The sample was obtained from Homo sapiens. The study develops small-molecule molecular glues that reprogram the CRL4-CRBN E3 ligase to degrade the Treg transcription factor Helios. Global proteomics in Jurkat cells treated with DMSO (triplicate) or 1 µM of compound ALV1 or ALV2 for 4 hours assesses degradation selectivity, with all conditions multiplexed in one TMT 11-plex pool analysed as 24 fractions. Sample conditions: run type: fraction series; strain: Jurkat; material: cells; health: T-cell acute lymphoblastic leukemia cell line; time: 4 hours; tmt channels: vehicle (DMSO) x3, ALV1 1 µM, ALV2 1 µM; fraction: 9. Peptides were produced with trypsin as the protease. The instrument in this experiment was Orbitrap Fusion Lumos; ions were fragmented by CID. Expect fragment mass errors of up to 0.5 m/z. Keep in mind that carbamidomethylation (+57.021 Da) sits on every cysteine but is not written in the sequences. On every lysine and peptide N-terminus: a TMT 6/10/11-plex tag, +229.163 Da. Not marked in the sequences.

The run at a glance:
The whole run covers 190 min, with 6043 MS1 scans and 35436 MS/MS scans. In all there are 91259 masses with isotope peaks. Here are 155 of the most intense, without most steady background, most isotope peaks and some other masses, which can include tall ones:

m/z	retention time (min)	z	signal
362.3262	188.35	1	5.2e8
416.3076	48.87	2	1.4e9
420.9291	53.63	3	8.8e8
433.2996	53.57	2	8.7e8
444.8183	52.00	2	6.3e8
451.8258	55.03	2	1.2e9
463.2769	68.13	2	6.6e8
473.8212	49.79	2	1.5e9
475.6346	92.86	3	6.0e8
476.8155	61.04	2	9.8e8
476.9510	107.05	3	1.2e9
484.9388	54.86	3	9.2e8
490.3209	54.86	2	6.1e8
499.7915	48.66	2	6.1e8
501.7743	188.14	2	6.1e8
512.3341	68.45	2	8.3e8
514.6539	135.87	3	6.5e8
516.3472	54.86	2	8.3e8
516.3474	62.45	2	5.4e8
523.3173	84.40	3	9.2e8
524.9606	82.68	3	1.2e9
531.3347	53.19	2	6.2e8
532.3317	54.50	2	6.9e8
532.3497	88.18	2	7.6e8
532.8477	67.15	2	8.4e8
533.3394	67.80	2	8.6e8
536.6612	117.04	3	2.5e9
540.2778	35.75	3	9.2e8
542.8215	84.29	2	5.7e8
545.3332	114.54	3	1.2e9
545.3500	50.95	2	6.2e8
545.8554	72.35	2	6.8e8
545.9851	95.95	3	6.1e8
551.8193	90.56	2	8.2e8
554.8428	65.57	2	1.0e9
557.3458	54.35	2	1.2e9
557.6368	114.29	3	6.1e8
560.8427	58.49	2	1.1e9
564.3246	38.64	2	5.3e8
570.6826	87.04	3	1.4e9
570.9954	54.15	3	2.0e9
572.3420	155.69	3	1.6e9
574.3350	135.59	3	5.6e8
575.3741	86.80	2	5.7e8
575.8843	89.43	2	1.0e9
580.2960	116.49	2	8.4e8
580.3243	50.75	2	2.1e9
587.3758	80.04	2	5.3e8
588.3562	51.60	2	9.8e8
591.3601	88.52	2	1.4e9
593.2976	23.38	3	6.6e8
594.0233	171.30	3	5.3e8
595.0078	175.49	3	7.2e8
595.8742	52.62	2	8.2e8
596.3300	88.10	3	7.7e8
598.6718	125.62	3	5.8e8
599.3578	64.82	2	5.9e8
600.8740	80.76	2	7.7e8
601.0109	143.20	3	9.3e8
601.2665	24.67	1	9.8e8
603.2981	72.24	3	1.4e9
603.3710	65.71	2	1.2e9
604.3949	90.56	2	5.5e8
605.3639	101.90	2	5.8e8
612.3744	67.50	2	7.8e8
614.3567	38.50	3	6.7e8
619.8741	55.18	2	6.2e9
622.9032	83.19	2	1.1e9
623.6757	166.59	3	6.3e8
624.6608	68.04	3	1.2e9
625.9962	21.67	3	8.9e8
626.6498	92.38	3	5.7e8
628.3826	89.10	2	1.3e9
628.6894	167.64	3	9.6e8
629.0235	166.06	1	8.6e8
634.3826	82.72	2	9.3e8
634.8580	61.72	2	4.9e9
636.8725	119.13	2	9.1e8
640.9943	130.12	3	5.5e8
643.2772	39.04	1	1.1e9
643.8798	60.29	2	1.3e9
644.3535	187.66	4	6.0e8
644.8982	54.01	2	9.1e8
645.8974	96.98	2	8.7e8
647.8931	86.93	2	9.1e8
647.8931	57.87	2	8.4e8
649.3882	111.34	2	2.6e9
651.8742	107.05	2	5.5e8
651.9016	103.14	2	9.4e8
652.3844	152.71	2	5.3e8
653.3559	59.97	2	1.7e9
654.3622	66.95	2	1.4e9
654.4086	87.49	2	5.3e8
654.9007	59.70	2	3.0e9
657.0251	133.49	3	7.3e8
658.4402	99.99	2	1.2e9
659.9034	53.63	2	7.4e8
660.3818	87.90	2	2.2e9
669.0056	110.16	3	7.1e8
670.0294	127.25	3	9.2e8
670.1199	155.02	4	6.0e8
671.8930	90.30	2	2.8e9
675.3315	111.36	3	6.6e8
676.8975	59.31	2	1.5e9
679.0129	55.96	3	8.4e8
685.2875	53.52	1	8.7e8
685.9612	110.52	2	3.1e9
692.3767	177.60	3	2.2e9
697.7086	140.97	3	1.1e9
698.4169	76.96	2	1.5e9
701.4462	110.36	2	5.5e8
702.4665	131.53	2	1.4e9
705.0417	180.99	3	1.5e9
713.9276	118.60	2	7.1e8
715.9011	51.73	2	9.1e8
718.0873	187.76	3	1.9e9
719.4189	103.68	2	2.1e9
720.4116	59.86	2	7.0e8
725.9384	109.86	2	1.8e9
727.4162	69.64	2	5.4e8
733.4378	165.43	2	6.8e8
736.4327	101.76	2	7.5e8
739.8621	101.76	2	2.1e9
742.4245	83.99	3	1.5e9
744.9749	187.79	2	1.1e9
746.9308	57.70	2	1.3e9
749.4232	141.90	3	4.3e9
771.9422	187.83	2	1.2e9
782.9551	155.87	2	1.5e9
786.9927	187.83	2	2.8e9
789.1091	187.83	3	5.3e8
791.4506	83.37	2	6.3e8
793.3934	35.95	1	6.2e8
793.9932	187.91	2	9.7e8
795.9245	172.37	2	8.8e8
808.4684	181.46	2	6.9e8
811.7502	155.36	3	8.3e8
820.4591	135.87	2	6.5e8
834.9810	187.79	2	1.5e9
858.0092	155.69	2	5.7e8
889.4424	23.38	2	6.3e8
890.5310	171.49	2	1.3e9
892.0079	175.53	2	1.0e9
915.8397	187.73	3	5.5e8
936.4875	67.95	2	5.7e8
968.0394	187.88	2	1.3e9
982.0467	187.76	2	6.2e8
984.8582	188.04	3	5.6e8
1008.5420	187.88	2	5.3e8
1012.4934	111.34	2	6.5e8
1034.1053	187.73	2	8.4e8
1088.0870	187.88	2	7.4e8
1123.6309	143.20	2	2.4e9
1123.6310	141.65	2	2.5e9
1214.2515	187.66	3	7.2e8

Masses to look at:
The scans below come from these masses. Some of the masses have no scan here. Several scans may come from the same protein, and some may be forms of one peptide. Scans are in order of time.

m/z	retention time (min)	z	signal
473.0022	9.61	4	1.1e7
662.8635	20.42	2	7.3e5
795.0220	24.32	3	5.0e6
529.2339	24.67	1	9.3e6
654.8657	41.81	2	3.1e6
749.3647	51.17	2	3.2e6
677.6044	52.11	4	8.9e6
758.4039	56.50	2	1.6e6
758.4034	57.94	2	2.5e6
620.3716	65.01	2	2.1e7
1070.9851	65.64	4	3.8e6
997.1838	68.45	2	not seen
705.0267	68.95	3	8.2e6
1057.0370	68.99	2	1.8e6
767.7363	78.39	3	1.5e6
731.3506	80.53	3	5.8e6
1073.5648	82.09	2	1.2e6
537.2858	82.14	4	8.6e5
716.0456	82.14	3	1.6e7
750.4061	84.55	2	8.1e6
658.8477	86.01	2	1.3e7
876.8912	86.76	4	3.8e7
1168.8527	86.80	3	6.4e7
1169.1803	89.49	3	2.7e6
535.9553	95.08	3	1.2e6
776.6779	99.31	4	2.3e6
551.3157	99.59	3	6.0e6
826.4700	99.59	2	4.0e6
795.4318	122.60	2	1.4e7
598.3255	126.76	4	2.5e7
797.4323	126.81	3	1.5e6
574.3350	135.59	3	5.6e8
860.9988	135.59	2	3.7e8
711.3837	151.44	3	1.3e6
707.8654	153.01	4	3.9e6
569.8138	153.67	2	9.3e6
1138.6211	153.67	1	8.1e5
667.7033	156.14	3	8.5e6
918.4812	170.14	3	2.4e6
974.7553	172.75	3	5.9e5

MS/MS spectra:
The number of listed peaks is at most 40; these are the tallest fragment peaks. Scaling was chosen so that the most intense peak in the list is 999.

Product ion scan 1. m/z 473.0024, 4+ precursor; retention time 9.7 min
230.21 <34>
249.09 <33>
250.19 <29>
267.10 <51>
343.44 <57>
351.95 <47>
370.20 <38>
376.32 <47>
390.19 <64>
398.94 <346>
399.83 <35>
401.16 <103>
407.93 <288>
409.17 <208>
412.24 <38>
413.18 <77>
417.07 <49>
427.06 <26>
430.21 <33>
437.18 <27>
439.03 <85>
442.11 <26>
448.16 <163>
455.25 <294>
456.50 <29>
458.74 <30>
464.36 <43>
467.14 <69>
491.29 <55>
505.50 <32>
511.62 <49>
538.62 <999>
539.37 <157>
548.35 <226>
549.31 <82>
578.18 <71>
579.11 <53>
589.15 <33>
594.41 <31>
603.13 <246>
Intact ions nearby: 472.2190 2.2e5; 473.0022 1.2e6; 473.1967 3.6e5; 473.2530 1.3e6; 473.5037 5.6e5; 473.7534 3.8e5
Rank 1: KDEEDEHGDK 95%
Marked peaks: y1 +K = 376.32, y2 +D = 491.29, y3 +G = 548.35, y5^2 +EH = 407.93, b5^2 = 538.62, b6^2 +E = 603.13, b7^3 +H = 448.16, y5-H2O^2 = 398.94, y3 13C = 549.31

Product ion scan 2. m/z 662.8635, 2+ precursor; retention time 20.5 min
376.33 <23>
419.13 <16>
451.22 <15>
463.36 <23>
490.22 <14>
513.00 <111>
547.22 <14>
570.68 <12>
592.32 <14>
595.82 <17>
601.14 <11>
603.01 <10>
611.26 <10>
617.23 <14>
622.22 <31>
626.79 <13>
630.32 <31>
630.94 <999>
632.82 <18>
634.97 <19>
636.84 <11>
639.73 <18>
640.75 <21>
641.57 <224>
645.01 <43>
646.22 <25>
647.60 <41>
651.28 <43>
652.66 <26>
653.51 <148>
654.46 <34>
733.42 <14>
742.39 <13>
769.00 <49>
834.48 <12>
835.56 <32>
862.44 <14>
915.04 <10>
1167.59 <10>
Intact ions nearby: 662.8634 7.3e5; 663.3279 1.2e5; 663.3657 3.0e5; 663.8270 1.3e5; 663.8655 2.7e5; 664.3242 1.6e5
Rank 1: NM(ox)LEESK 90%
Marked peaks: y1 +K = 376.33, precursor-H2O^2 = 653.51

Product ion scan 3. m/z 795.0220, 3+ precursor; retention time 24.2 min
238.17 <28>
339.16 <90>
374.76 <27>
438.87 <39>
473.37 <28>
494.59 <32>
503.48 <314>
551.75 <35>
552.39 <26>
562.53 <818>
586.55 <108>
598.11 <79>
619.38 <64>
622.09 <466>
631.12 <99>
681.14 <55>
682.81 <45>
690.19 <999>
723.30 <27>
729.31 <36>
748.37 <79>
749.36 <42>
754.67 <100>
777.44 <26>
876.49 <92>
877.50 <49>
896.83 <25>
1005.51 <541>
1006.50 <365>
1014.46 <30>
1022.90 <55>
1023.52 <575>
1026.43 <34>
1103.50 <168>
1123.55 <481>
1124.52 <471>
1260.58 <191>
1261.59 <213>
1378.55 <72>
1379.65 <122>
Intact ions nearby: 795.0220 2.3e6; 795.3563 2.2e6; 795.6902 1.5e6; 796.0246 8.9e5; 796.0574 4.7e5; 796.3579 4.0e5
Rank 1: SSSQEQEPSAPPEAHGPVCC 99%
Marked peaks: y2 +CC = 339.16, y6 = 729.31, y9 +PEA = 1026.43, y10 +P = 1123.55, y10^2 = 562.53, y13 +PSA = 1378.55, y13^2 = 690.19, y14^2 +E = 754.67, b4 = 619.38, b5 +E = 748.37, b5^2 = 374.76, b6 +Q = 876.49, b6^2 = 438.87, b7 +E = 1005.51, b7^2 = 503.48, b10 +PSA = 1260.58, b10^2 = 631.12, b18^2 = 1022.90, b19^2 +C = 1103.50, b3-H2O = 473.37, b10-H2O^2 = 622.09, b5 13C = 749.36, b6 13C = 877.50, b7 13C = 1006.50

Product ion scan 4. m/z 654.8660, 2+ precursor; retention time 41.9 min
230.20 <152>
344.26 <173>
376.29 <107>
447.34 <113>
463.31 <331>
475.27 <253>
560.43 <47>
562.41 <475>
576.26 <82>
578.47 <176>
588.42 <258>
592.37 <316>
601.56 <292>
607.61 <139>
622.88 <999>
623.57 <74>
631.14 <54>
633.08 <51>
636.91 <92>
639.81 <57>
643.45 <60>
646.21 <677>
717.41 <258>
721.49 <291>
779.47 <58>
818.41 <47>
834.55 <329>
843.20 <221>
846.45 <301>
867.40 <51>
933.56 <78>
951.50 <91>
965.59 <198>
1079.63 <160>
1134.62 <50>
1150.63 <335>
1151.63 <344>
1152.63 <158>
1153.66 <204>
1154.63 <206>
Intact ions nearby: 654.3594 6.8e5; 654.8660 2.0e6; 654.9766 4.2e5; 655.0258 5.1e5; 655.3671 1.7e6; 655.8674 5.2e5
Rank 1: NMLEESK 99%
Marked peaks: y1 +K = 376.29, y2 +S = 463.31, y3 +E = 592.37, y4 +E = 721.49, y5 +L = 834.55, y6 +M = 965.59, b1 +N = 344.26, b2 +M = 475.27, b3 +L = 588.42, b4 +E = 717.41, b5 +E = 846.45, b6 +S = 933.56, a2 = 447.34, a3 = 560.43, a5 = 818.41, precursor-H2O^2 = 646.21

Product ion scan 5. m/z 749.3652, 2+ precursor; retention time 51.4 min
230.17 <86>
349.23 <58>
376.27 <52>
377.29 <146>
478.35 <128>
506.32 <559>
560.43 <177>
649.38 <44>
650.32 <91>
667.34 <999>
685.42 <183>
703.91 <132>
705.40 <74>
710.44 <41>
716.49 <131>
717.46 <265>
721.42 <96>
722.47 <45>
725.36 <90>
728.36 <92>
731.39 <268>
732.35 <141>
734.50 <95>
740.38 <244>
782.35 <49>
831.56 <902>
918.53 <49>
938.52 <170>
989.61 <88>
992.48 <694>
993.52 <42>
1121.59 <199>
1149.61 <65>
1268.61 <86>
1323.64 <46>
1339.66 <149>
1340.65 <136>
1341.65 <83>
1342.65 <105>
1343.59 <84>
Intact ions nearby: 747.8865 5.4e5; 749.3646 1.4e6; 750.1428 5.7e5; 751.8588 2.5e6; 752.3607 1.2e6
Rank 1: FEPLDSACSSR 99%
Marked peaks: y3 +SSR = 349.23, y6 +SAC = 667.34, y7 +D = 782.35, y9 +PL = 992.48, y10 +E = 1121.59, b1 +F = 377.29, b2 +E = 506.32, b4 +PL = 716.49, b5 +D = 831.56, b6 +S = 918.53, b7 +A = 989.61, b8 +C = 1149.61, b10 +SS = 1323.64, y6-H2O = 649.38, y6-NH3 = 650.32, a2 = 478.35, precursor-H2O^2 = 740.38, y9 13C = 993.52

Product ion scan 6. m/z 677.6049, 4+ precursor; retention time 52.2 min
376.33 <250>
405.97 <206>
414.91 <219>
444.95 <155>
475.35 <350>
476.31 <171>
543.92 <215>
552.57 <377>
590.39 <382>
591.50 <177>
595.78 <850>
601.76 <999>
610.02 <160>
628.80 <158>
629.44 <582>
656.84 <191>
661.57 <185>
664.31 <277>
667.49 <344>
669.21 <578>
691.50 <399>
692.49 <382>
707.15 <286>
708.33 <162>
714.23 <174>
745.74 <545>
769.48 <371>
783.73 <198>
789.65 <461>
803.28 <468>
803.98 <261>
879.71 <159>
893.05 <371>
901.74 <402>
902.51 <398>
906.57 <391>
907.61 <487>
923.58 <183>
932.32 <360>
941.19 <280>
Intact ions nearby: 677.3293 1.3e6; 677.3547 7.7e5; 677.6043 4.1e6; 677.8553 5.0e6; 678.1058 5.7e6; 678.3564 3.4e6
Rank 1: LPELSHPQSDGVDSTSHTDVK 99%
Marked peaks: y1 +K = 376.33, y2 +V = 475.35, y3 +D = 590.39, y4 +T = 691.50, y5^2 +H = 414.91, y8^2 +STS = 552.57, y15^2 = 901.74, b5 = 769.48, b6 +H = 906.57, b10^2 = 667.49, b13^2 +GVD = 803.28, b9^2 or y9^2 = 610.02, y12^2 or b12^2 = 745.74, y3 13C = 591.50

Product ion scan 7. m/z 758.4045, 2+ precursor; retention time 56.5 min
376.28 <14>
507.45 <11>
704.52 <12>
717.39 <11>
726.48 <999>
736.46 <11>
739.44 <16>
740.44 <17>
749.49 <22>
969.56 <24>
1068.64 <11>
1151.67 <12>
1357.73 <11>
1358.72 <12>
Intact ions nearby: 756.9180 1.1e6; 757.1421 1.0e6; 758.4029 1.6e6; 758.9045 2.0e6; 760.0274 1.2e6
Rank 1: AM(ox)VTETMMK 90%
Marked peaks: y1 +K = 376.28, y2 +M = 507.45, y6 = 969.56

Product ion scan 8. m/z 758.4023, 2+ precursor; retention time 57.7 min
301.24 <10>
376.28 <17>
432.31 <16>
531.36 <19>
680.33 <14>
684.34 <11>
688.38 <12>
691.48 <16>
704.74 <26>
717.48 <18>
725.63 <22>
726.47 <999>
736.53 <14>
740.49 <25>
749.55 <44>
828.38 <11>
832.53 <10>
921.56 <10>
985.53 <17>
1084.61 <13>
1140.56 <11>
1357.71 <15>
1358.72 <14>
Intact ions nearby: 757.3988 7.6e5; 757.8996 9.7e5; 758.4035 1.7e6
Rank 1: AMVTETM(ox)MK 50% / AMVTETMM(ox)K 40%
Positional isomers that this scan does not fully resolve.
Marked peaks (first sequence): y1 +K = 376.28, b1 +A = 301.24, b2 +M = 432.31, b3 +V = 531.36, b8 = 1140.56, precursor-H2O^2 = 749.55

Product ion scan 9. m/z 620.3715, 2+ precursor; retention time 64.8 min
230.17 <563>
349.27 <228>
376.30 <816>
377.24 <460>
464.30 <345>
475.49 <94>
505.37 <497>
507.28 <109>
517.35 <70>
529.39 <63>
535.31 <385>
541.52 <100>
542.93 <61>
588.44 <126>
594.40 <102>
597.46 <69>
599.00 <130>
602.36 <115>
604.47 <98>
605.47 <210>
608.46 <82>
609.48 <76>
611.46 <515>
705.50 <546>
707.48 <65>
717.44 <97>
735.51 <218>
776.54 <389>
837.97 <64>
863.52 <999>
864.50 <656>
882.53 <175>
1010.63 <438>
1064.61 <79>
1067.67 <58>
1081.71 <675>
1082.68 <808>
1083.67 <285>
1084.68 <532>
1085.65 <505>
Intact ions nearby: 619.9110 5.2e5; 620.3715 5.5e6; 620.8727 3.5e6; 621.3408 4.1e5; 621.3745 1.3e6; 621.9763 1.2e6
Rank 1: FSASIEK 98%
Marked peaks: y1 +K = 376.30, y2 +E = 505.37, y4 +SI = 705.50, y5 +A = 776.54, y6 +S = 863.52, b2 +FS = 464.30, b3 +A = 535.31, b5 +SI = 735.51, b3-H2O = 517.35, b4-H2O = 604.47, b5-H2O = 717.44, a1 = 349.27, a3 = 507.28, a4 = 594.40, a5 = 707.48, precursor-H2O^2 = 611.46

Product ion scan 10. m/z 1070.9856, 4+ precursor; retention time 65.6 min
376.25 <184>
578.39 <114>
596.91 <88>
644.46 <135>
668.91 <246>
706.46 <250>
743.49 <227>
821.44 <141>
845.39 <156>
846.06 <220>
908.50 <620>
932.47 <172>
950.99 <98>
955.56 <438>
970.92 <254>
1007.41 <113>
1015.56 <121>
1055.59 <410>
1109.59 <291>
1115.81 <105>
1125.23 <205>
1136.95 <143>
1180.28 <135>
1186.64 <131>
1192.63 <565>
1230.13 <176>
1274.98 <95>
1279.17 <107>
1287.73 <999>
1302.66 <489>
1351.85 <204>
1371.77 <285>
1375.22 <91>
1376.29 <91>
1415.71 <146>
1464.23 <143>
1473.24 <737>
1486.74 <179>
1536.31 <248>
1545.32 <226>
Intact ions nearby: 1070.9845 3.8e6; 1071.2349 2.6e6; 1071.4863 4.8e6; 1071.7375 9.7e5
Rank 1: TQGQVPDSLTDDREEEENWDQQDGSHFSDQSDK 99%
Marked peaks: y1 +K = 376.25, y3 +SD = 578.39, y4 +Q = 706.46, y5 +D = 821.44, y6 +S = 908.50, y7 +F = 1055.59, y8 +H = 1192.63, y8^2 = 596.91, y10^2 +GS = 668.91, y21^3 = 932.47, y22^3 +D = 970.92, y26^3 = 1109.59, y28^3 +PD = 1180.28, y31^3 +GQV = 1274.98, b4 = 644.46, b5 +V = 743.49, b7 +PD = 955.56, b11 = 1371.77, b12 +D = 1486.74, b15^2 +REE = 950.99, b16^2 +E = 1015.56, b18^2 +EN = 1136.95, b19^2 +W = 1230.13, b20^2 +D = 1287.73, b21^2 +Q = 1351.85, b22^2 +Q = 1415.71, b23^2 +D = 1473.24, b25^2 +GS = 1545.32, b27^3 +HF = 1125.23, b32^3 = 1302.66, b23-H2O^2 = 1464.23, b25-H2O^2 = 1536.31

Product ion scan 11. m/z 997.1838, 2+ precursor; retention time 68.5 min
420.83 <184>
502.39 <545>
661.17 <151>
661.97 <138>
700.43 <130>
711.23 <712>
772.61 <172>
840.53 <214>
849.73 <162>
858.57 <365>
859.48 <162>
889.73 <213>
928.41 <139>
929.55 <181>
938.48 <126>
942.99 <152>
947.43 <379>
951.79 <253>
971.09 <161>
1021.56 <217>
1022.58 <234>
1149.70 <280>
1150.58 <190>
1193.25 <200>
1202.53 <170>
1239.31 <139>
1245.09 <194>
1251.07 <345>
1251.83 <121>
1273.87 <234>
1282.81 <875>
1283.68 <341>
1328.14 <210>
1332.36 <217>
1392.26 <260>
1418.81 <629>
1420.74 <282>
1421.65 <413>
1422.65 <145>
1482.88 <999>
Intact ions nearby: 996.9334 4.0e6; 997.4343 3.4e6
Rank 1: unidentified

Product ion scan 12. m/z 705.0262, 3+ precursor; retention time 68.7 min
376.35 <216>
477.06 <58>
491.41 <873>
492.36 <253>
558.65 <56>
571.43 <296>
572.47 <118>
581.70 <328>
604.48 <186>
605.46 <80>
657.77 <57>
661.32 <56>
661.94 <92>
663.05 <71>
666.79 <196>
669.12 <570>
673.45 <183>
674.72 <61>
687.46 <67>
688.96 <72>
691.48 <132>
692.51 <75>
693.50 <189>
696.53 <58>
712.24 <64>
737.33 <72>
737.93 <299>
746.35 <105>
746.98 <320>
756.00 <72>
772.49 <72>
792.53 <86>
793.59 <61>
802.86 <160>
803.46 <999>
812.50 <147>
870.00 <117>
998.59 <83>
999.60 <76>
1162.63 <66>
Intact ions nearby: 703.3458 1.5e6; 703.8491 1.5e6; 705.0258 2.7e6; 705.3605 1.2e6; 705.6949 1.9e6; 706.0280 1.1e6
Rank 1: NNLPDSQYCTSLDK 99%
Marked peaks: y1 +K = 376.35, y2 +D = 491.41, y3 +L = 604.48, y4 +S = 691.48, y5 +T = 792.53, y6^2 +C = 477.06, y7^2 +Y = 558.65, b3 +NNL = 571.43, b7 = 998.59, b8^2 +Y = 581.70, b9^2 +C = 661.32, y4-H2O = 673.45, b11-H2O^2 = 746.35, b12-H2O^2 = 802.86, y2 13C = 492.36, b3 13C = 572.47, y3 13C = 605.46, y4 13C = 692.51

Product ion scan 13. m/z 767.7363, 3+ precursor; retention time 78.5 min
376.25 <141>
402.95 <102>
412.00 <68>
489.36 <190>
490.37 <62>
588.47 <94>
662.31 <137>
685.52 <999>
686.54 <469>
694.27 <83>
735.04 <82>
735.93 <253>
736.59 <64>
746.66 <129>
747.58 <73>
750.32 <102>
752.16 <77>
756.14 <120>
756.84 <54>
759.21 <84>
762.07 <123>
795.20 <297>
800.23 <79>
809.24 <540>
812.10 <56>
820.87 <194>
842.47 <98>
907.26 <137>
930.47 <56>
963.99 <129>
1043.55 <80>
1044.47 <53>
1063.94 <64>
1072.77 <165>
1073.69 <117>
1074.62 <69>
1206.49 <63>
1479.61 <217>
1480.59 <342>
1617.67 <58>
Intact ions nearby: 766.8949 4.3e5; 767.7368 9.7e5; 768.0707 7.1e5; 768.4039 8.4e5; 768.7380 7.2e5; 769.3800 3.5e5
Rank 1: SFTNYSGGYSADHPVIK 99%
Marked peaks: y1 +K = 376.25, y2 +I = 489.36, y3 +V = 588.47, y4 +P = 685.52, y5^2 +H = 412.00, y13^2 = 812.10, b5 = 842.47, b8 +SGG = 1043.55, b9 +Y = 1206.49, b12 +SAD = 1479.61, b13^2 +H = 809.24, b15^2 +PV = 907.26, b4-NH3 or y16^3 = 662.31, precursor-H2O^3 = 762.07, y2 13C = 490.37, y4 13C = 686.54, b8 13C = 1044.47

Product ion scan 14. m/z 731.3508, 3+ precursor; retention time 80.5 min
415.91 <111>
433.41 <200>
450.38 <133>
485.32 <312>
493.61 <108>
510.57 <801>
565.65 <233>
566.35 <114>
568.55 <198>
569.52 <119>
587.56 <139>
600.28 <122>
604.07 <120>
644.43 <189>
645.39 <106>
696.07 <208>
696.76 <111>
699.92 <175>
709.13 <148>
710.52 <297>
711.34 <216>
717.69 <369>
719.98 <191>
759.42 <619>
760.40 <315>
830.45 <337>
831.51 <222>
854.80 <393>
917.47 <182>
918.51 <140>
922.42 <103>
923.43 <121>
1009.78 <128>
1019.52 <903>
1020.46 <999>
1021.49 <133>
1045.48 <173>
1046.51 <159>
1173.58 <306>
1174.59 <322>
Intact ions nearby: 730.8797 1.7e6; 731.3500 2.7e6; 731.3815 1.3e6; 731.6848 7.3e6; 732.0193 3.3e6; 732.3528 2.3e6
Rank 1: DWLDASQQPGHQDFYR 99%
Marked peaks: y3 +FYR = 485.32, y4 +D = 600.28, y6^2 +HQ = 433.41, y7 +G = 922.42, y8 +P = 1019.52, y8^2 = 510.57, y12^2 = 717.69, b3 +DWL = 644.43, b4 +D = 759.42, b5 +A = 830.45, b5^2 = 415.91, b6 +S = 917.47, b7 +Q = 1045.48, b8 +Q = 1173.58, b8^2 = 587.56, b13^2 = 854.80, b15^2 +FY = 1009.78, b3 13C = 645.39, b4 13C = 760.40

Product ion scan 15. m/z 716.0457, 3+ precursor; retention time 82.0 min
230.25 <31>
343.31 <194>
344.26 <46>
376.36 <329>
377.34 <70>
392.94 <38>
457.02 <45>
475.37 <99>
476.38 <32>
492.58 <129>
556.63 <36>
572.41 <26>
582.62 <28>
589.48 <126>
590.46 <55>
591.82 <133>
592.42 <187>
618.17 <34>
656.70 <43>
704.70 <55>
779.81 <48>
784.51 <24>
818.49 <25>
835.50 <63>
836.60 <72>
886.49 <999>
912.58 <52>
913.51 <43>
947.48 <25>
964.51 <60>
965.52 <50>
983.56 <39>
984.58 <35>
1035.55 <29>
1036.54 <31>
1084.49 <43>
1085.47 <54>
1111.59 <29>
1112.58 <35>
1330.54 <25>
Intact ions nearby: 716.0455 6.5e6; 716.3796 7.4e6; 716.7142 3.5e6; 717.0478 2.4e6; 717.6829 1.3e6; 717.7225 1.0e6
Rank 1: IPGTDAQAQAEDMNVK 99%
Marked peaks: y1 +K = 376.36, y2 +V = 475.37, y3 +N = 589.48, y5 +DM = 835.50, y6 +E = 964.51, y7 +A = 1035.55, b1 +I = 343.31, b6 = 784.51, b7 +Q = 912.58, b8 +A = 983.56, b8^2 = 492.58, b9 +Q = 1111.59, b10^2 +A = 591.82, b14^2 = 836.60, y3-NH3 = 572.41, y5-NH3 = 818.49, y6-NH3 = 947.48, y1 13C = 377.34, y2 13C = 476.38, y3 13C = 590.46

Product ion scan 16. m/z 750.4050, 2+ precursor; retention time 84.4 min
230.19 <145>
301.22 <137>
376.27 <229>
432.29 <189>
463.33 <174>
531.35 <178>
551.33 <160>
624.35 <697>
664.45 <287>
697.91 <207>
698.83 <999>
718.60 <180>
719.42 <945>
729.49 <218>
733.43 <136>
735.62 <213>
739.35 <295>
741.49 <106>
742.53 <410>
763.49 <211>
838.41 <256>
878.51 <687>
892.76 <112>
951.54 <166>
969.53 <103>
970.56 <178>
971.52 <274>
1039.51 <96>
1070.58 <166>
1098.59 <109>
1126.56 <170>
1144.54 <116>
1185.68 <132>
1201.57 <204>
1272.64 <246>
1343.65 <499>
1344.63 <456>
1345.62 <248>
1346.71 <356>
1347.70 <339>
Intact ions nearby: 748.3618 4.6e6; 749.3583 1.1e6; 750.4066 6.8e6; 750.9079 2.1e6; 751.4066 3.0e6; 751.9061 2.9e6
Rank 1: AMVTETMMK 90%
Marked peaks: y1 +K = 376.27, y4 +TMM = 739.35, y6 +TE = 969.53, b1 +A = 301.22, b2 +M = 432.29, b3 +V = 531.35, y6-H2O = 951.54, a5 = 733.43, precursor-H2O^2 = 741.49

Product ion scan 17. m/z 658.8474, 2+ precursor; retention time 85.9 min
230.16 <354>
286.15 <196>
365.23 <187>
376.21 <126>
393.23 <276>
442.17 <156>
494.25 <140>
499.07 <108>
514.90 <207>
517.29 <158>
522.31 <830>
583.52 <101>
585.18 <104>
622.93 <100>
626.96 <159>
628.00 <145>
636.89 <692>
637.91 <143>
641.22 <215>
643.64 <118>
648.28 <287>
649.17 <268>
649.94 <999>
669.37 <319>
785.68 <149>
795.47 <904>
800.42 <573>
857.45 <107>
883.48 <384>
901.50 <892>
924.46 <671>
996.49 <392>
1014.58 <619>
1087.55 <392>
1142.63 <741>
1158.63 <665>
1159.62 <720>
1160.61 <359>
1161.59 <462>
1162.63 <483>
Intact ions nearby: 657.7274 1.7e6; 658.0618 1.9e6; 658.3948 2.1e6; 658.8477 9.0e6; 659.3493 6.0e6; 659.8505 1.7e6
Rank 1: YEFMTIQR 99%
Marked peaks: y4 = 517.29, y5 +M = 648.28, y6 +F = 795.47, y7 +E = 924.46, b1 +Y = 393.23, b2 +E = 522.31, b3 +F = 669.37, b4 +M = 800.42, b5 +T = 901.50, b6 +I = 1014.58, b7 +Q = 1142.63, y2-NH3 = 286.15, b5-H2O = 883.48, b6-H2O = 996.49, a1 = 365.23, a2 = 494.25, precursor-H2O^2 = 649.94

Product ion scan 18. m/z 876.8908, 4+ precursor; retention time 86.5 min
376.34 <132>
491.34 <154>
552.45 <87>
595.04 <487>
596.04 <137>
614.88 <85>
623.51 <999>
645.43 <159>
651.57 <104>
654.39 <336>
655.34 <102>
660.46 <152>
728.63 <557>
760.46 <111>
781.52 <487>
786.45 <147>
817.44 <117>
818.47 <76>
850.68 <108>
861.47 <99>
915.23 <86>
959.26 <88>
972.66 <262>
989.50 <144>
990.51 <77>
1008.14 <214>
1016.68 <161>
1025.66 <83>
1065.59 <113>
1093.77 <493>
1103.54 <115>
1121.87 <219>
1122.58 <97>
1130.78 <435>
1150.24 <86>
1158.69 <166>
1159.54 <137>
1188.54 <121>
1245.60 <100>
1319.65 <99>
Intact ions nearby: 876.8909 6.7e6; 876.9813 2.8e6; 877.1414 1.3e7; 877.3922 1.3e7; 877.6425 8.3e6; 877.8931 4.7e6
Rank 1: GDSGVDTQNSEGNADEEDPLGPNCYYDK 99%
Marked peaks: y1 +K = 376.34, y2 +D = 491.34, y3 +Y = 654.39, y4 +Y = 817.44, y7 +PNC = 1188.54, y7^2 = 595.04, y8 +G = 1245.60, y8^2 = 623.51, y10^2 +PL = 728.63, y12^2 +ED = 850.68, y13^2 +E = 915.23, y14^2 +D = 972.66, y15^2 +A = 1008.14, y17^2 +GN = 1093.77, b5 = 645.43, b6 +D = 760.46, b7 +T = 861.47, b8 +Q = 989.50, b9 +N = 1103.54, b9^2 = 552.45, b11 +SE = 1319.65, b11^2 = 660.46, b14^2 +GNA = 781.52, b18^2 = 1025.66, b20^2 +PL = 1130.78, b18-H2O^2 = 1016.68, b21-H2O^2 = 1150.24, y3 13C = 655.34, y4 13C = 818.47, b8 13C = 990.51

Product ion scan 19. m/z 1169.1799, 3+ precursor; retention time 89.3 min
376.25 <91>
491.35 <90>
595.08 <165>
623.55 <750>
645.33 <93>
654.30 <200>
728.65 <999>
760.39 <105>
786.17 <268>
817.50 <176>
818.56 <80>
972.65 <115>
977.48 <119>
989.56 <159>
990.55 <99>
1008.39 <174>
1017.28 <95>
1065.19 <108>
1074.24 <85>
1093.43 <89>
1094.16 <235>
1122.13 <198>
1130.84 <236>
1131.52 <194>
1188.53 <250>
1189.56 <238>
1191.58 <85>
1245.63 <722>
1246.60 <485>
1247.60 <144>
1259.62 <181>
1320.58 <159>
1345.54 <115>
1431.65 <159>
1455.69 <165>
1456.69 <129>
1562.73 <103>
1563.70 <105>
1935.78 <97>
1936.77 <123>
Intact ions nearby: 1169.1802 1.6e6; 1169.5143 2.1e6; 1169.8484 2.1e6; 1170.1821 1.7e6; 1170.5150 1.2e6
Against scan 18, the neutral mass is about 0.98 Da heavier. Recurring here: that scan's y7, y7^2, y8, y8^2, y10^2, y14^2, y15^2 and y17^2.
Rank 1: GDSGVDTQN(deam)SEGNADEEDPLGPNCYYDK 65% / GDSGVDTQ(deam)NSEGNADEEDPLGPNCYYDK 25%
Positional isomers that this scan does not fully resolve.
Marked peaks (first sequence): y1 +K = 376.25, y2 +D = 491.35, y3 +Y = 654.30, y4 +Y = 817.50, y5 +C = 977.48, y7 +PN = 1188.53, y7^2 = 595.08, y8 +G = 1245.63, y8^2 = 623.55, y10 +PL = 1455.69, y10^2 = 728.65, y11^2 +D = 786.17, y14^2 +DEE = 972.65, y15^2 +A = 1008.39, y16^2 +N = 1065.19, y17^2 +G = 1093.43, b5 = 645.33, b6 +D = 760.39, b8 +TQ = 989.56, b10 +N(deam)S = 1191.58, b11 +E = 1320.58, b14 +GNA = 1562.73, b17 +DEE = 1935.78, b20^2 +DPL = 1130.84, b24^2 = 1345.54, b20-H2O^2 = 1122.13, y4 13C = 818.56, b8 13C = 990.55, y8 13C = 1246.60, y10 13C = 1456.69, b14 13C = 1563.70, b17 13C = 1936.77

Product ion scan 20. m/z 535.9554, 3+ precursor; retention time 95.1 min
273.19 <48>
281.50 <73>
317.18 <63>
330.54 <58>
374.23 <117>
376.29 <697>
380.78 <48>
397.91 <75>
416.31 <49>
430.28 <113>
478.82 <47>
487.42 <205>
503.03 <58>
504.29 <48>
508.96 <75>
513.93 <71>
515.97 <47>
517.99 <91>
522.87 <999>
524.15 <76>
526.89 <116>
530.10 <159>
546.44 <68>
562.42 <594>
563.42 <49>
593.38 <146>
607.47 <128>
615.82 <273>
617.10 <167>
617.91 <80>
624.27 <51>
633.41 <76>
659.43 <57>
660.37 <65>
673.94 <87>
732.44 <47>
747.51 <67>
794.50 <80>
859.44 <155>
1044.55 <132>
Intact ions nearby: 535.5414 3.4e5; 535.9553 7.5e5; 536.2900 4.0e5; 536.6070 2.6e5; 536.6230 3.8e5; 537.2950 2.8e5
Rank 1: YM(ox)YGVNAWK 99%
Marked peaks: y1 +K = 376.29, y2 +W = 562.42, y3 +A = 633.41, y3^2 = 317.18, y4 +N = 747.51, y4^2 = 374.23, y8^2 = 607.47, b4^2 = 380.78, b5 +V = 859.44, b5^2 = 430.28, b6^2 +N = 487.42, b7 +A = 1044.55, b7^2 = 522.87, b8^2 +W = 615.82, b7-H2O^2 = 513.93, precursor-H2O^3 = 530.10, y2 13C = 563.42

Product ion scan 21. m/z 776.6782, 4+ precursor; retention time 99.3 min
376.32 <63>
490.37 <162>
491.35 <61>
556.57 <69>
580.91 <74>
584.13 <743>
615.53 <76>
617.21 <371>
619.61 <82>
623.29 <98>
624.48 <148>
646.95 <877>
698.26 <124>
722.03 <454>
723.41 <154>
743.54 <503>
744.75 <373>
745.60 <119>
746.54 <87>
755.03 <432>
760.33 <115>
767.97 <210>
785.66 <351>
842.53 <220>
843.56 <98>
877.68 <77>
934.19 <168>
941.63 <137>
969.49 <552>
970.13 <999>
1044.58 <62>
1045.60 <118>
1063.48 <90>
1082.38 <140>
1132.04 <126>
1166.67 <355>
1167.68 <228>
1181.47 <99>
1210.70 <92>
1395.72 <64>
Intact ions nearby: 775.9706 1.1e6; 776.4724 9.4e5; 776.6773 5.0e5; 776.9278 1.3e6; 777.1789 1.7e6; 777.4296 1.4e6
Rank 1: HLHSGQEAASPGPAPSLAPGAVVPTSVIAR 90%
Marked peaks: y7 = 743.54, y8 +V = 842.53, y9 +V = 941.63, y12 +PGA = 1166.67, y12^2 = 584.13, y13^2 +A = 619.61, y16^2 +PSL = 767.97, b9^2 = 580.91, b10^2 +S = 624.48, b14^2 = 785.66, b15^3 +P = 556.57, b16^2 +S = 877.68, b17^2 +L = 934.19, b17^3 = 623.29, b18^2 +A = 969.49, b18^3 = 646.95, b20^3 +PG = 698.26, b21^2 +A = 1082.38, b21^3 = 722.03, b22^2 +V = 1132.04, b22^3 = 755.03, b23^2 +V = 1181.47, y8 13C = 843.56, y12 13C = 1167.68

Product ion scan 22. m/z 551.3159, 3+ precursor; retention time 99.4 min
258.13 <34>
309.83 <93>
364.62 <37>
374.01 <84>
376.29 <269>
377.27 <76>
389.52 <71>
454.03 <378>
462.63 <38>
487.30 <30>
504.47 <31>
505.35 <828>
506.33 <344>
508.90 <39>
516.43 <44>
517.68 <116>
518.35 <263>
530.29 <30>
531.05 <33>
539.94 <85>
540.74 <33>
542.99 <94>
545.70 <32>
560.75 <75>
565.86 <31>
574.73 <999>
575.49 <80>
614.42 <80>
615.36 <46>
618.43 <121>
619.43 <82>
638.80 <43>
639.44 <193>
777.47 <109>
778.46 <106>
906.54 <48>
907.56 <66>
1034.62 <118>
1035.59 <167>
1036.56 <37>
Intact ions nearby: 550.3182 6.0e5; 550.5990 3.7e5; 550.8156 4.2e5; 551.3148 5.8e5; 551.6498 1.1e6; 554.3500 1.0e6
Rank 1: LAEAYEQIEK 99%
Marked peaks: y1 +K = 376.29, y2 +E = 505.35, y3 +I = 618.43, y3^2 = 309.83, y4^2 +Q = 374.01, b4 = 614.42, b5 +Y = 777.47, b6 +E = 906.54, b6^2 = 454.03, b7 +Q = 1034.62, b7^2 = 517.68, b8^2 +I = 574.73, b9^2 +E = 638.80, y2-H2O = 487.30, b7-H2O^2 = 508.90, y1 13C = 377.27, y2 13C = 506.33

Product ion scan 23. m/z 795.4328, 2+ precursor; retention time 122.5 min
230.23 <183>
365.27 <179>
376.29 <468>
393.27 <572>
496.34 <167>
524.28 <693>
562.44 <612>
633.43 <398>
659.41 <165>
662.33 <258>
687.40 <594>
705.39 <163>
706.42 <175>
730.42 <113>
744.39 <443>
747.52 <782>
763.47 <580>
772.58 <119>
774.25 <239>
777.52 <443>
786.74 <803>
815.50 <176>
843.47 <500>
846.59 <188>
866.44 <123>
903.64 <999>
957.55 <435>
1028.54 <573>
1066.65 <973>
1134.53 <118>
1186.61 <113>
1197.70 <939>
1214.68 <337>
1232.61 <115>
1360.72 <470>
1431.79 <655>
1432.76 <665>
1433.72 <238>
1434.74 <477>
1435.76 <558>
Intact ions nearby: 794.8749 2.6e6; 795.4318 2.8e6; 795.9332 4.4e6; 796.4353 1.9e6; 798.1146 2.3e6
Against scan 20, the neutral mass is about 15.99 Da lighter. Recurring here: scan 20's y1, y2, y3 and y4. Moved by the same mass: scan 20's b5 to 843.47, b7 to 1028.54.
Rank 1: YMYGVNAWK 99%
Marked peaks: y1 +K = 376.29, y2 +W = 562.44, y3 +A = 633.43, y4 +N = 747.52, y5 +V = 846.59, y6 +G = 903.64, y7 +Y = 1066.65, y8 +M = 1197.70, b1 +Y = 393.27, b2 +M = 524.28, b3 +Y = 687.40, b4 +G = 744.39, b5 +V = 843.47, b6 +N = 957.55, b7 +A = 1028.54, b8 +W = 1214.68, y4-NH3 = 730.42, a1 = 365.27, a2 = 496.34, a3 = 659.41, a5 = 815.50, a8 = 1186.61, precursor-H2O^2 = 786.74

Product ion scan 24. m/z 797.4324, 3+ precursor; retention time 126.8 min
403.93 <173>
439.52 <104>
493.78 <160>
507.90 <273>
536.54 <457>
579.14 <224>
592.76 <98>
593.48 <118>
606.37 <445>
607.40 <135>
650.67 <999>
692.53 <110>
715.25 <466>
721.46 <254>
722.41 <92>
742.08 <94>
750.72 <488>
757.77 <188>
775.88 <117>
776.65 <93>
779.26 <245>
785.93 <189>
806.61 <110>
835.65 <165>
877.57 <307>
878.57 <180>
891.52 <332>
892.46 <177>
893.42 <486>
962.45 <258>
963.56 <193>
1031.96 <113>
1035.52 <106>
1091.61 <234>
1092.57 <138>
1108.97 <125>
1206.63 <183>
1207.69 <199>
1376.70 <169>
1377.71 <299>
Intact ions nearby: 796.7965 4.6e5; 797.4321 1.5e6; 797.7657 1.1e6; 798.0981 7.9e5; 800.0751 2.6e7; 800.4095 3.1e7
Rank 1: VHLLNAHGLDEAGIDGGGIFR 99%
Marked peaks: y6 = 606.37, y7 +D = 721.46, y9 +GI = 891.52, y10 +A = 962.45, y11 +E = 1091.61, y12 +D = 1206.63, y14 +GL = 1376.70, y15^2 +H = 757.77, y20^2 = 1031.96, b4 = 692.53, b5 +N = 806.61, b5^2 = 403.93, b6 +A = 877.57, b6^2 = 439.52, b7^2 +H = 507.90, b8^2 +G = 536.54, b10^2 +LD = 650.67, b11^2 +E = 715.25, b12^2 +A = 750.72, b13^2 +G = 779.26, b14^2 +I = 835.65, b15^2 +D = 893.42, b19^2 = 1035.52, b20^2 +F = 1108.97, y6 13C = 607.40, y7 13C = 722.41, b6 13C = 878.57, y9 13C = 892.46, y10 13C = 963.56, y11 13C = 1092.57

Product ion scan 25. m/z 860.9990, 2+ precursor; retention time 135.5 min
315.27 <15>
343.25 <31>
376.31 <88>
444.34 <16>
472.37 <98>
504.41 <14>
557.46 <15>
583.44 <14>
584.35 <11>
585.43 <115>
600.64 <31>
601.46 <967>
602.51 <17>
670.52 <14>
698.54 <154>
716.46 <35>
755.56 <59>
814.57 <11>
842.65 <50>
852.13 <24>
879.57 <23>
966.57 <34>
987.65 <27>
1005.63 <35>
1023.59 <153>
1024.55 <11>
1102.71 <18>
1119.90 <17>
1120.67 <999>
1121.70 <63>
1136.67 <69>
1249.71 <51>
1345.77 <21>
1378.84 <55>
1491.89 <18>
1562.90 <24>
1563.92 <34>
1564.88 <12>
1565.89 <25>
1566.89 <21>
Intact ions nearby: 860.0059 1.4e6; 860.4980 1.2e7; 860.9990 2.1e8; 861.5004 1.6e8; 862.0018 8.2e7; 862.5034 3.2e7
Rank 1: IELLGSYDPQK 99%
Marked peaks: y1 +K = 376.31, y2 +Q = 504.41, y3 +P = 601.46, y4 +D = 716.46, y5 +Y = 879.57, y6 +S = 966.57, y7 +G = 1023.59, y8 +L = 1136.67, y9 +L = 1249.71, y10 +E = 1378.84, b1 +I = 343.25, b2 +E = 472.37, b3 +L = 585.43, b4 +L = 698.54, b5 +G = 755.56, b6 +S = 842.65, b8 +YD = 1120.67, b10 +PQ = 1345.77, y3-H2O = 583.44, b7-H2O = 987.65, b8-H2O = 1102.71, a1 = 315.27, a2 = 444.34, a3 = 557.46, precursor-H2O^2 = 852.13, y3 13C = 602.51, y7 13C = 1024.55, b8 13C = 1121.70

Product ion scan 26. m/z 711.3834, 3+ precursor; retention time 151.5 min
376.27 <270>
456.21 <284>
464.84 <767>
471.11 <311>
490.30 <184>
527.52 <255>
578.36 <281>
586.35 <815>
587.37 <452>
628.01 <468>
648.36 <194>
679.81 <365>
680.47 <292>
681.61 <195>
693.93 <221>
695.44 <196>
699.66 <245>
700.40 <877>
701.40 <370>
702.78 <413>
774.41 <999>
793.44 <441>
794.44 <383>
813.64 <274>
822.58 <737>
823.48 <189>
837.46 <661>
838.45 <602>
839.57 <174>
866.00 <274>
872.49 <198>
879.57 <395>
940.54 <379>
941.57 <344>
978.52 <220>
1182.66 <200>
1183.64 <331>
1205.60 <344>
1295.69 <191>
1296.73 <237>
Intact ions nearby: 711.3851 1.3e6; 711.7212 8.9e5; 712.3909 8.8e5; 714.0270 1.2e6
Rank 1: SSEFIFLELHNPVSQR 99%
Marked peaks: y5 = 586.35, y6 +N = 700.40, y7 +H = 837.46, b4 = 680.47, b5 +I = 793.44, b6 +F = 940.54, b7^2 +L = 527.52, b8 +E = 1182.66, b9 +L = 1295.69, b9^2 = 648.36, b11^2 +HN = 774.41, b12^2 +P = 822.58, b12-H2O^2 = 813.64, a2 = 376.27, y6 13C = 701.40

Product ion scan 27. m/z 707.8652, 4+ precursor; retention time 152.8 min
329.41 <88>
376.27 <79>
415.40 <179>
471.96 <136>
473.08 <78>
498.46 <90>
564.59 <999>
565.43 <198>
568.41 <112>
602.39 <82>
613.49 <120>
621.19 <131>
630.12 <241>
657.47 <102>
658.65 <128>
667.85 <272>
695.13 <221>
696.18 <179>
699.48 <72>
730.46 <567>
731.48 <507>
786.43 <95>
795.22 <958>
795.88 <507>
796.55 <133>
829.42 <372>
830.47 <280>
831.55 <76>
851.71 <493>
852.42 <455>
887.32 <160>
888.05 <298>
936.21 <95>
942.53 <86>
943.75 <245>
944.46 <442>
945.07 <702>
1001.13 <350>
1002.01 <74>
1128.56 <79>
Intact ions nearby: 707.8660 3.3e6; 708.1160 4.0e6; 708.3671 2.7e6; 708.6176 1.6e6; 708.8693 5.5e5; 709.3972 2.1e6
Rank 1: NEEQVLNAIEAYTEHRPEITSR 99%
Marked peaks: y8^2 = 498.46, y10^2 +TE = 613.49, y11^2 +Y = 695.13, y13^2 +EA = 795.22, y14^2 +I = 851.71, y15^2 +A = 887.32, y16^2 +N = 944.46, b3 +NEE = 602.39, b5 +QV = 829.42, b5^2 = 415.40, b6 +L = 942.53, b6^2 = 471.96, y12^2 or b4 = 730.46

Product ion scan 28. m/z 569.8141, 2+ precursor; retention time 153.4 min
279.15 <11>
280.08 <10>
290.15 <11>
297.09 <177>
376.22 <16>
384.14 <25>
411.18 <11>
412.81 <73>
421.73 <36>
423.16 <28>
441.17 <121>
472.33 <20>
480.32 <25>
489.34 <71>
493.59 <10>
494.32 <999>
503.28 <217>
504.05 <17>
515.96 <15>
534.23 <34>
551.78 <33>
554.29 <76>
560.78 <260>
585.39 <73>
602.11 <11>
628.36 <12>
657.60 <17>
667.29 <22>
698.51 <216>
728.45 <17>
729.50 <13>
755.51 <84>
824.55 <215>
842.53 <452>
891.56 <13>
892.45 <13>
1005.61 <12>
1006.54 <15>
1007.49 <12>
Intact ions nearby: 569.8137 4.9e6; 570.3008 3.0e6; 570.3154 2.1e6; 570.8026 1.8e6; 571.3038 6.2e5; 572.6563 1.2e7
Compared with scan 25, the neutral mass is about 582.37 Da lighter. Shared peaks include that scan's b2, b3, b4, b5 and b6. Shifted by that mass: that scan's y5 to 297.09 (y2 here), y6 to 384.14 (y3 here), y7 to 441.17 (y4 here), y8 to 554.29 (y5 here), y9 to 667.29 (y6 here).
Rank 1: IELLGSYD 99%
Marked peaks: y2 +YD = 297.09, y3 +S = 384.14, y4 +G = 441.17, y5 +L = 554.29, y6 +L = 667.29, b2 +IE = 472.33, b3 +L = 585.39, b4 +L = 698.51, b5 +G = 755.51, b6 +S = 842.53, b7 +Y = 1005.61, y4-H2O = 423.16, b6-H2O = 824.55, precursor-H2O^2 = 560.78

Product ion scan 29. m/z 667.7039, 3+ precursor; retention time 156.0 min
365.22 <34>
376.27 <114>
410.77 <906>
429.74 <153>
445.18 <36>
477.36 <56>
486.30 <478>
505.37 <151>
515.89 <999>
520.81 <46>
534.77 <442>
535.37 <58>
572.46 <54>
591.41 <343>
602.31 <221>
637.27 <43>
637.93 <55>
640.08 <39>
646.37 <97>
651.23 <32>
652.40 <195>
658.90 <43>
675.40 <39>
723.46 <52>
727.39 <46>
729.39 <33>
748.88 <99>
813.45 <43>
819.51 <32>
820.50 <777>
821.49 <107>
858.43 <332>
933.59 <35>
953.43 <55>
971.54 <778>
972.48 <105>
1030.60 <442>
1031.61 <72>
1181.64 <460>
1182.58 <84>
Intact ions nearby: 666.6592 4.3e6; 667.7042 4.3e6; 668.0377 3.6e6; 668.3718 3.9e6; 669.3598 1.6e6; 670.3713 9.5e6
Rank 1: GSPEEELPLPAFEK 99%
Marked peaks: y1 +K = 376.27, y2 +E = 505.37, y3 +F = 652.40, y4 +A = 723.46, y5 +P = 820.50, y5^2 = 410.77, y6 +L = 933.59, y7 +P = 1030.60, y7^2 = 515.89, y8^2 +L = 572.46, b5 = 729.39, b5^2 = 365.22, b6 +E = 858.43, b6^2 = 429.74, b7 +L = 971.54, b7^2 = 486.30, b8^2 +P = 534.77, b9 +L = 1181.64, b9^2 = 591.41, b10^2 +P = 640.08, b11^2 +A = 675.40, b12^2 +F = 748.88, b13^2 +E = 813.45, b7-H2O = 953.43, b7-H2O^2 = 477.36, y5 13C = 821.49, b7 13C = 972.48, y7 13C = 1031.61, b9 13C = 1182.58

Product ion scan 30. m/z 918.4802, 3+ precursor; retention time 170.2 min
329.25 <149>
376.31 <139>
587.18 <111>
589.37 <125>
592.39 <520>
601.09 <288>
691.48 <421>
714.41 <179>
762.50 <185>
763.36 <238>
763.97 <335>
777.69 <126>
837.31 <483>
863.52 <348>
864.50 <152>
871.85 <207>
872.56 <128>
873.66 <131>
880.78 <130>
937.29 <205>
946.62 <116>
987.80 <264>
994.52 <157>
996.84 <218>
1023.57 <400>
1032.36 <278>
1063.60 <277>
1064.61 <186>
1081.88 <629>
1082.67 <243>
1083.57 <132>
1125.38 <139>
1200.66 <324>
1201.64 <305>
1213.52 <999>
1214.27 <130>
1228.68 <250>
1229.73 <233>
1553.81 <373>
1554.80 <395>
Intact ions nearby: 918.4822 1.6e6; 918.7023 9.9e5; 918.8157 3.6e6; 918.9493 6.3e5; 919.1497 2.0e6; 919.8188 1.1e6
Rank 1: VPYPETFHPEVFSMTAVSEK 99%
Marked peaks: y1 +K = 376.31, y3 +SE = 592.39, y4 +V = 691.48, y5 +A = 762.50, y6 +T = 863.52, y7 +M = 994.52, y9 +FS = 1228.68, y12 +PEV = 1553.81, y12^2 = 777.69, y19^2 = 1213.52, b1 +V = 329.25, b3 +PY = 589.37, b7 = 1063.60, b8 +H = 1200.66, b8^2 = 601.09, b11^2 +PEV = 763.36, b12^2 +F = 837.31, b13^2 +S = 880.78, b15^2 +MT = 996.84, b16^2 +A = 1032.36, b17^2 +V = 1081.88, b18^2 +S = 1125.38, b14-H2O^2 = 937.29, b15-H2O^2 = 987.80, y6 13C = 864.50, b8 13C = 1201.64, y9 13C = 1229.73, y12 13C = 1554.80

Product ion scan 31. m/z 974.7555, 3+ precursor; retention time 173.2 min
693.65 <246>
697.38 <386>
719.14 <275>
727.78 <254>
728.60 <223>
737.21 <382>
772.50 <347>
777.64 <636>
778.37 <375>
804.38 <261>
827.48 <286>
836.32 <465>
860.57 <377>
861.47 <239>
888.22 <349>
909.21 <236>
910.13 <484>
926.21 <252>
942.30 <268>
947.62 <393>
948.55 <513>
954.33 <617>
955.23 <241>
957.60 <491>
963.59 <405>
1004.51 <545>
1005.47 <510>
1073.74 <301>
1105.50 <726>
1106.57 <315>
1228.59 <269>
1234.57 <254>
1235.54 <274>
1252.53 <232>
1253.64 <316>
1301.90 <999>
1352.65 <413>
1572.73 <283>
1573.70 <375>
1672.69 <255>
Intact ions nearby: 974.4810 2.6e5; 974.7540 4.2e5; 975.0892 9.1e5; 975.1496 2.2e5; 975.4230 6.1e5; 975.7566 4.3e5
Rank 1: FECCWNGSDSVVM(ox)TGSYNNFFR 90%
Marked peaks: y5 = 697.38, y6 +Y = 860.57, y7 +S = 947.62, y8 +G = 1004.51, y9 +T = 1105.50, b12^2 = 836.32, b13^2 +M(ox) = 909.21, y10-H2O = 1234.57, y10-NH3 = 1235.54, b11-H2O^2 = 777.64, y10 or b8-H2O = 1252.53, y6 13C = 861.47, y9 13C = 1106.57

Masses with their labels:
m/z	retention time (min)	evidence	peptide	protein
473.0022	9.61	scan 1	KDEEDEHGDK	DDX23
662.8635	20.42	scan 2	NM(ox)LEESK	SETD2
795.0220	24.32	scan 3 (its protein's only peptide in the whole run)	SSSQEQEPSAPPEAHGPVCC	TECPR1 (rests on one peptide)
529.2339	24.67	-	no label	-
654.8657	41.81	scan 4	NMLEESK	SETD2
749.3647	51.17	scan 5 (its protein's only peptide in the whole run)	FEPLDSACSSR	HPS5 (rests on one peptide)
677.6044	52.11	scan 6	LPELSHPQSDGVDSTSHTDVK	SETD2
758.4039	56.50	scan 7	AM(ox)VTETMMK	BICD2 (or a close relative)
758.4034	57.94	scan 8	AMVTETM(ox)MK (site uncertain)	BICD2 (or a close relative)
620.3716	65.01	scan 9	FSASIEK	SETD2
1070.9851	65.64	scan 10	TQGQVPDSLTDDREEEENWDQQDGSHFSDQSDK	SETD2
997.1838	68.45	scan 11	no label	-
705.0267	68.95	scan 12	NNLPDSQYCTSLDK	SENP7
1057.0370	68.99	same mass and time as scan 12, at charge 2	NNLPDSQYCTSLDK	SENP7
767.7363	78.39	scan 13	SFTNYSGGYSADHPVIK	UBE3C
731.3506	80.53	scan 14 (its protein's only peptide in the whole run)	DWLDASQQPGHQDFYR	TRIM8 (rests on one peptide)
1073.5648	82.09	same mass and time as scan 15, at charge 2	IPGTDAQAQAEDMNVK	MIDEAS
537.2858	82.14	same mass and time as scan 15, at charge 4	IPGTDAQAQAEDMNVK	MIDEAS
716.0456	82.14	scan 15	IPGTDAQAQAEDMNVK	MIDEAS
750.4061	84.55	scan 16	AMVTETMMK	BICD2 (or a close relative)
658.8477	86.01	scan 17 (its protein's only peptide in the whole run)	YEFMTIQR	CCDC138 (rests on one peptide)
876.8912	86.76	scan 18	GDSGVDTQNSEGNADEEDPLGPNCYYDK	LSM14A
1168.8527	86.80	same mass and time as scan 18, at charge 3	GDSGVDTQNSEGNADEEDPLGPNCYYDK	LSM14A
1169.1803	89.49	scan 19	GDSGVDTQN(deam)SEGNADEEDPLGPNCYYDK (site uncertain)	LSM14A
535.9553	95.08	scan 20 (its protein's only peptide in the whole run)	YM(ox)YGVNAWK	ZMYM4 (rests on one peptide)
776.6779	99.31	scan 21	HLHSGQEAASPGPAPSLAPGAVVPTSVIAR	TJAP1
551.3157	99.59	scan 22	LAEAYEQIEK	ATP11A
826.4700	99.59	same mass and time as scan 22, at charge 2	LAEAYEQIEK	ATP11A
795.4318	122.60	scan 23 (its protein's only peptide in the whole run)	YMYGVNAWK	ZMYM4 (rests on one peptide)
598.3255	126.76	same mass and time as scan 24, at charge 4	VHLLNAHGLDEAGIDGGGIFR	UBE3C
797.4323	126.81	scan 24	VHLLNAHGLDEAGIDGGGIFR	UBE3C
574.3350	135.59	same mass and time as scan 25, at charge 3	IELLGSYDPQK	ACP1
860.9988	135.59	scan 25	IELLGSYDPQK	ACP1
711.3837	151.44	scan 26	SSEFIFLELHNPVSQR	SENP7
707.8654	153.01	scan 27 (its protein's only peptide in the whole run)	NEEQVLNAIEAYTEHRPEITSR	ZER1 (rests on one peptide)
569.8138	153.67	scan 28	IELLGSYD	ACP1
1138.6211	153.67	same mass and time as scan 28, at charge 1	IELLGSYD	ACP1
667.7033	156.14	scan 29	GSPEEELPLPAFEK	TJAP1
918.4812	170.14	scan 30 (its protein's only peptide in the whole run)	VPYPETFHPEVFSMTAVSEK	DCLRE1C (rests on one peptide)
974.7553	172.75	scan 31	FECCWNGSDSVVM(ox)TGSYNNFFR	PPP2R2A

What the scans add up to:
- Scans 2, 4, 6, 9 and 10: 4 peptides of Histone-lysine N-methyltransferase SETD2 (SETD2, Q9BYW2). These scans cover residues 341-347, 1157-1177, 1323-1355 and 1813-1819 of its 2564 residues.
- Scans 12 and 26: 2 peptides of Sentrin-specific protease 7 (SENP7, Q9BQF6). These scans cover residues 308-321 and 615-630 of its 1050 residues.
- Scans 13 and 24: 2 peptides of Ubiquitin-protein ligase E3C (UBE3C, Q15386). These scans cover residues 754-774 and 978-994 of its 1083 residues.
- Scans 21 and 29: 2 peptides of Tight junction-associated protein 1 (TJAP1, Q5JTD0). These scans cover residues 205-234 and 299-312 of its 557 residues.
- Scans 25 and 28: 2 peptides of Low molecular weight phosphotyrosine protein phosphatase (ACP1, P24666). These scans cover residues 114-124 of its 158 residues.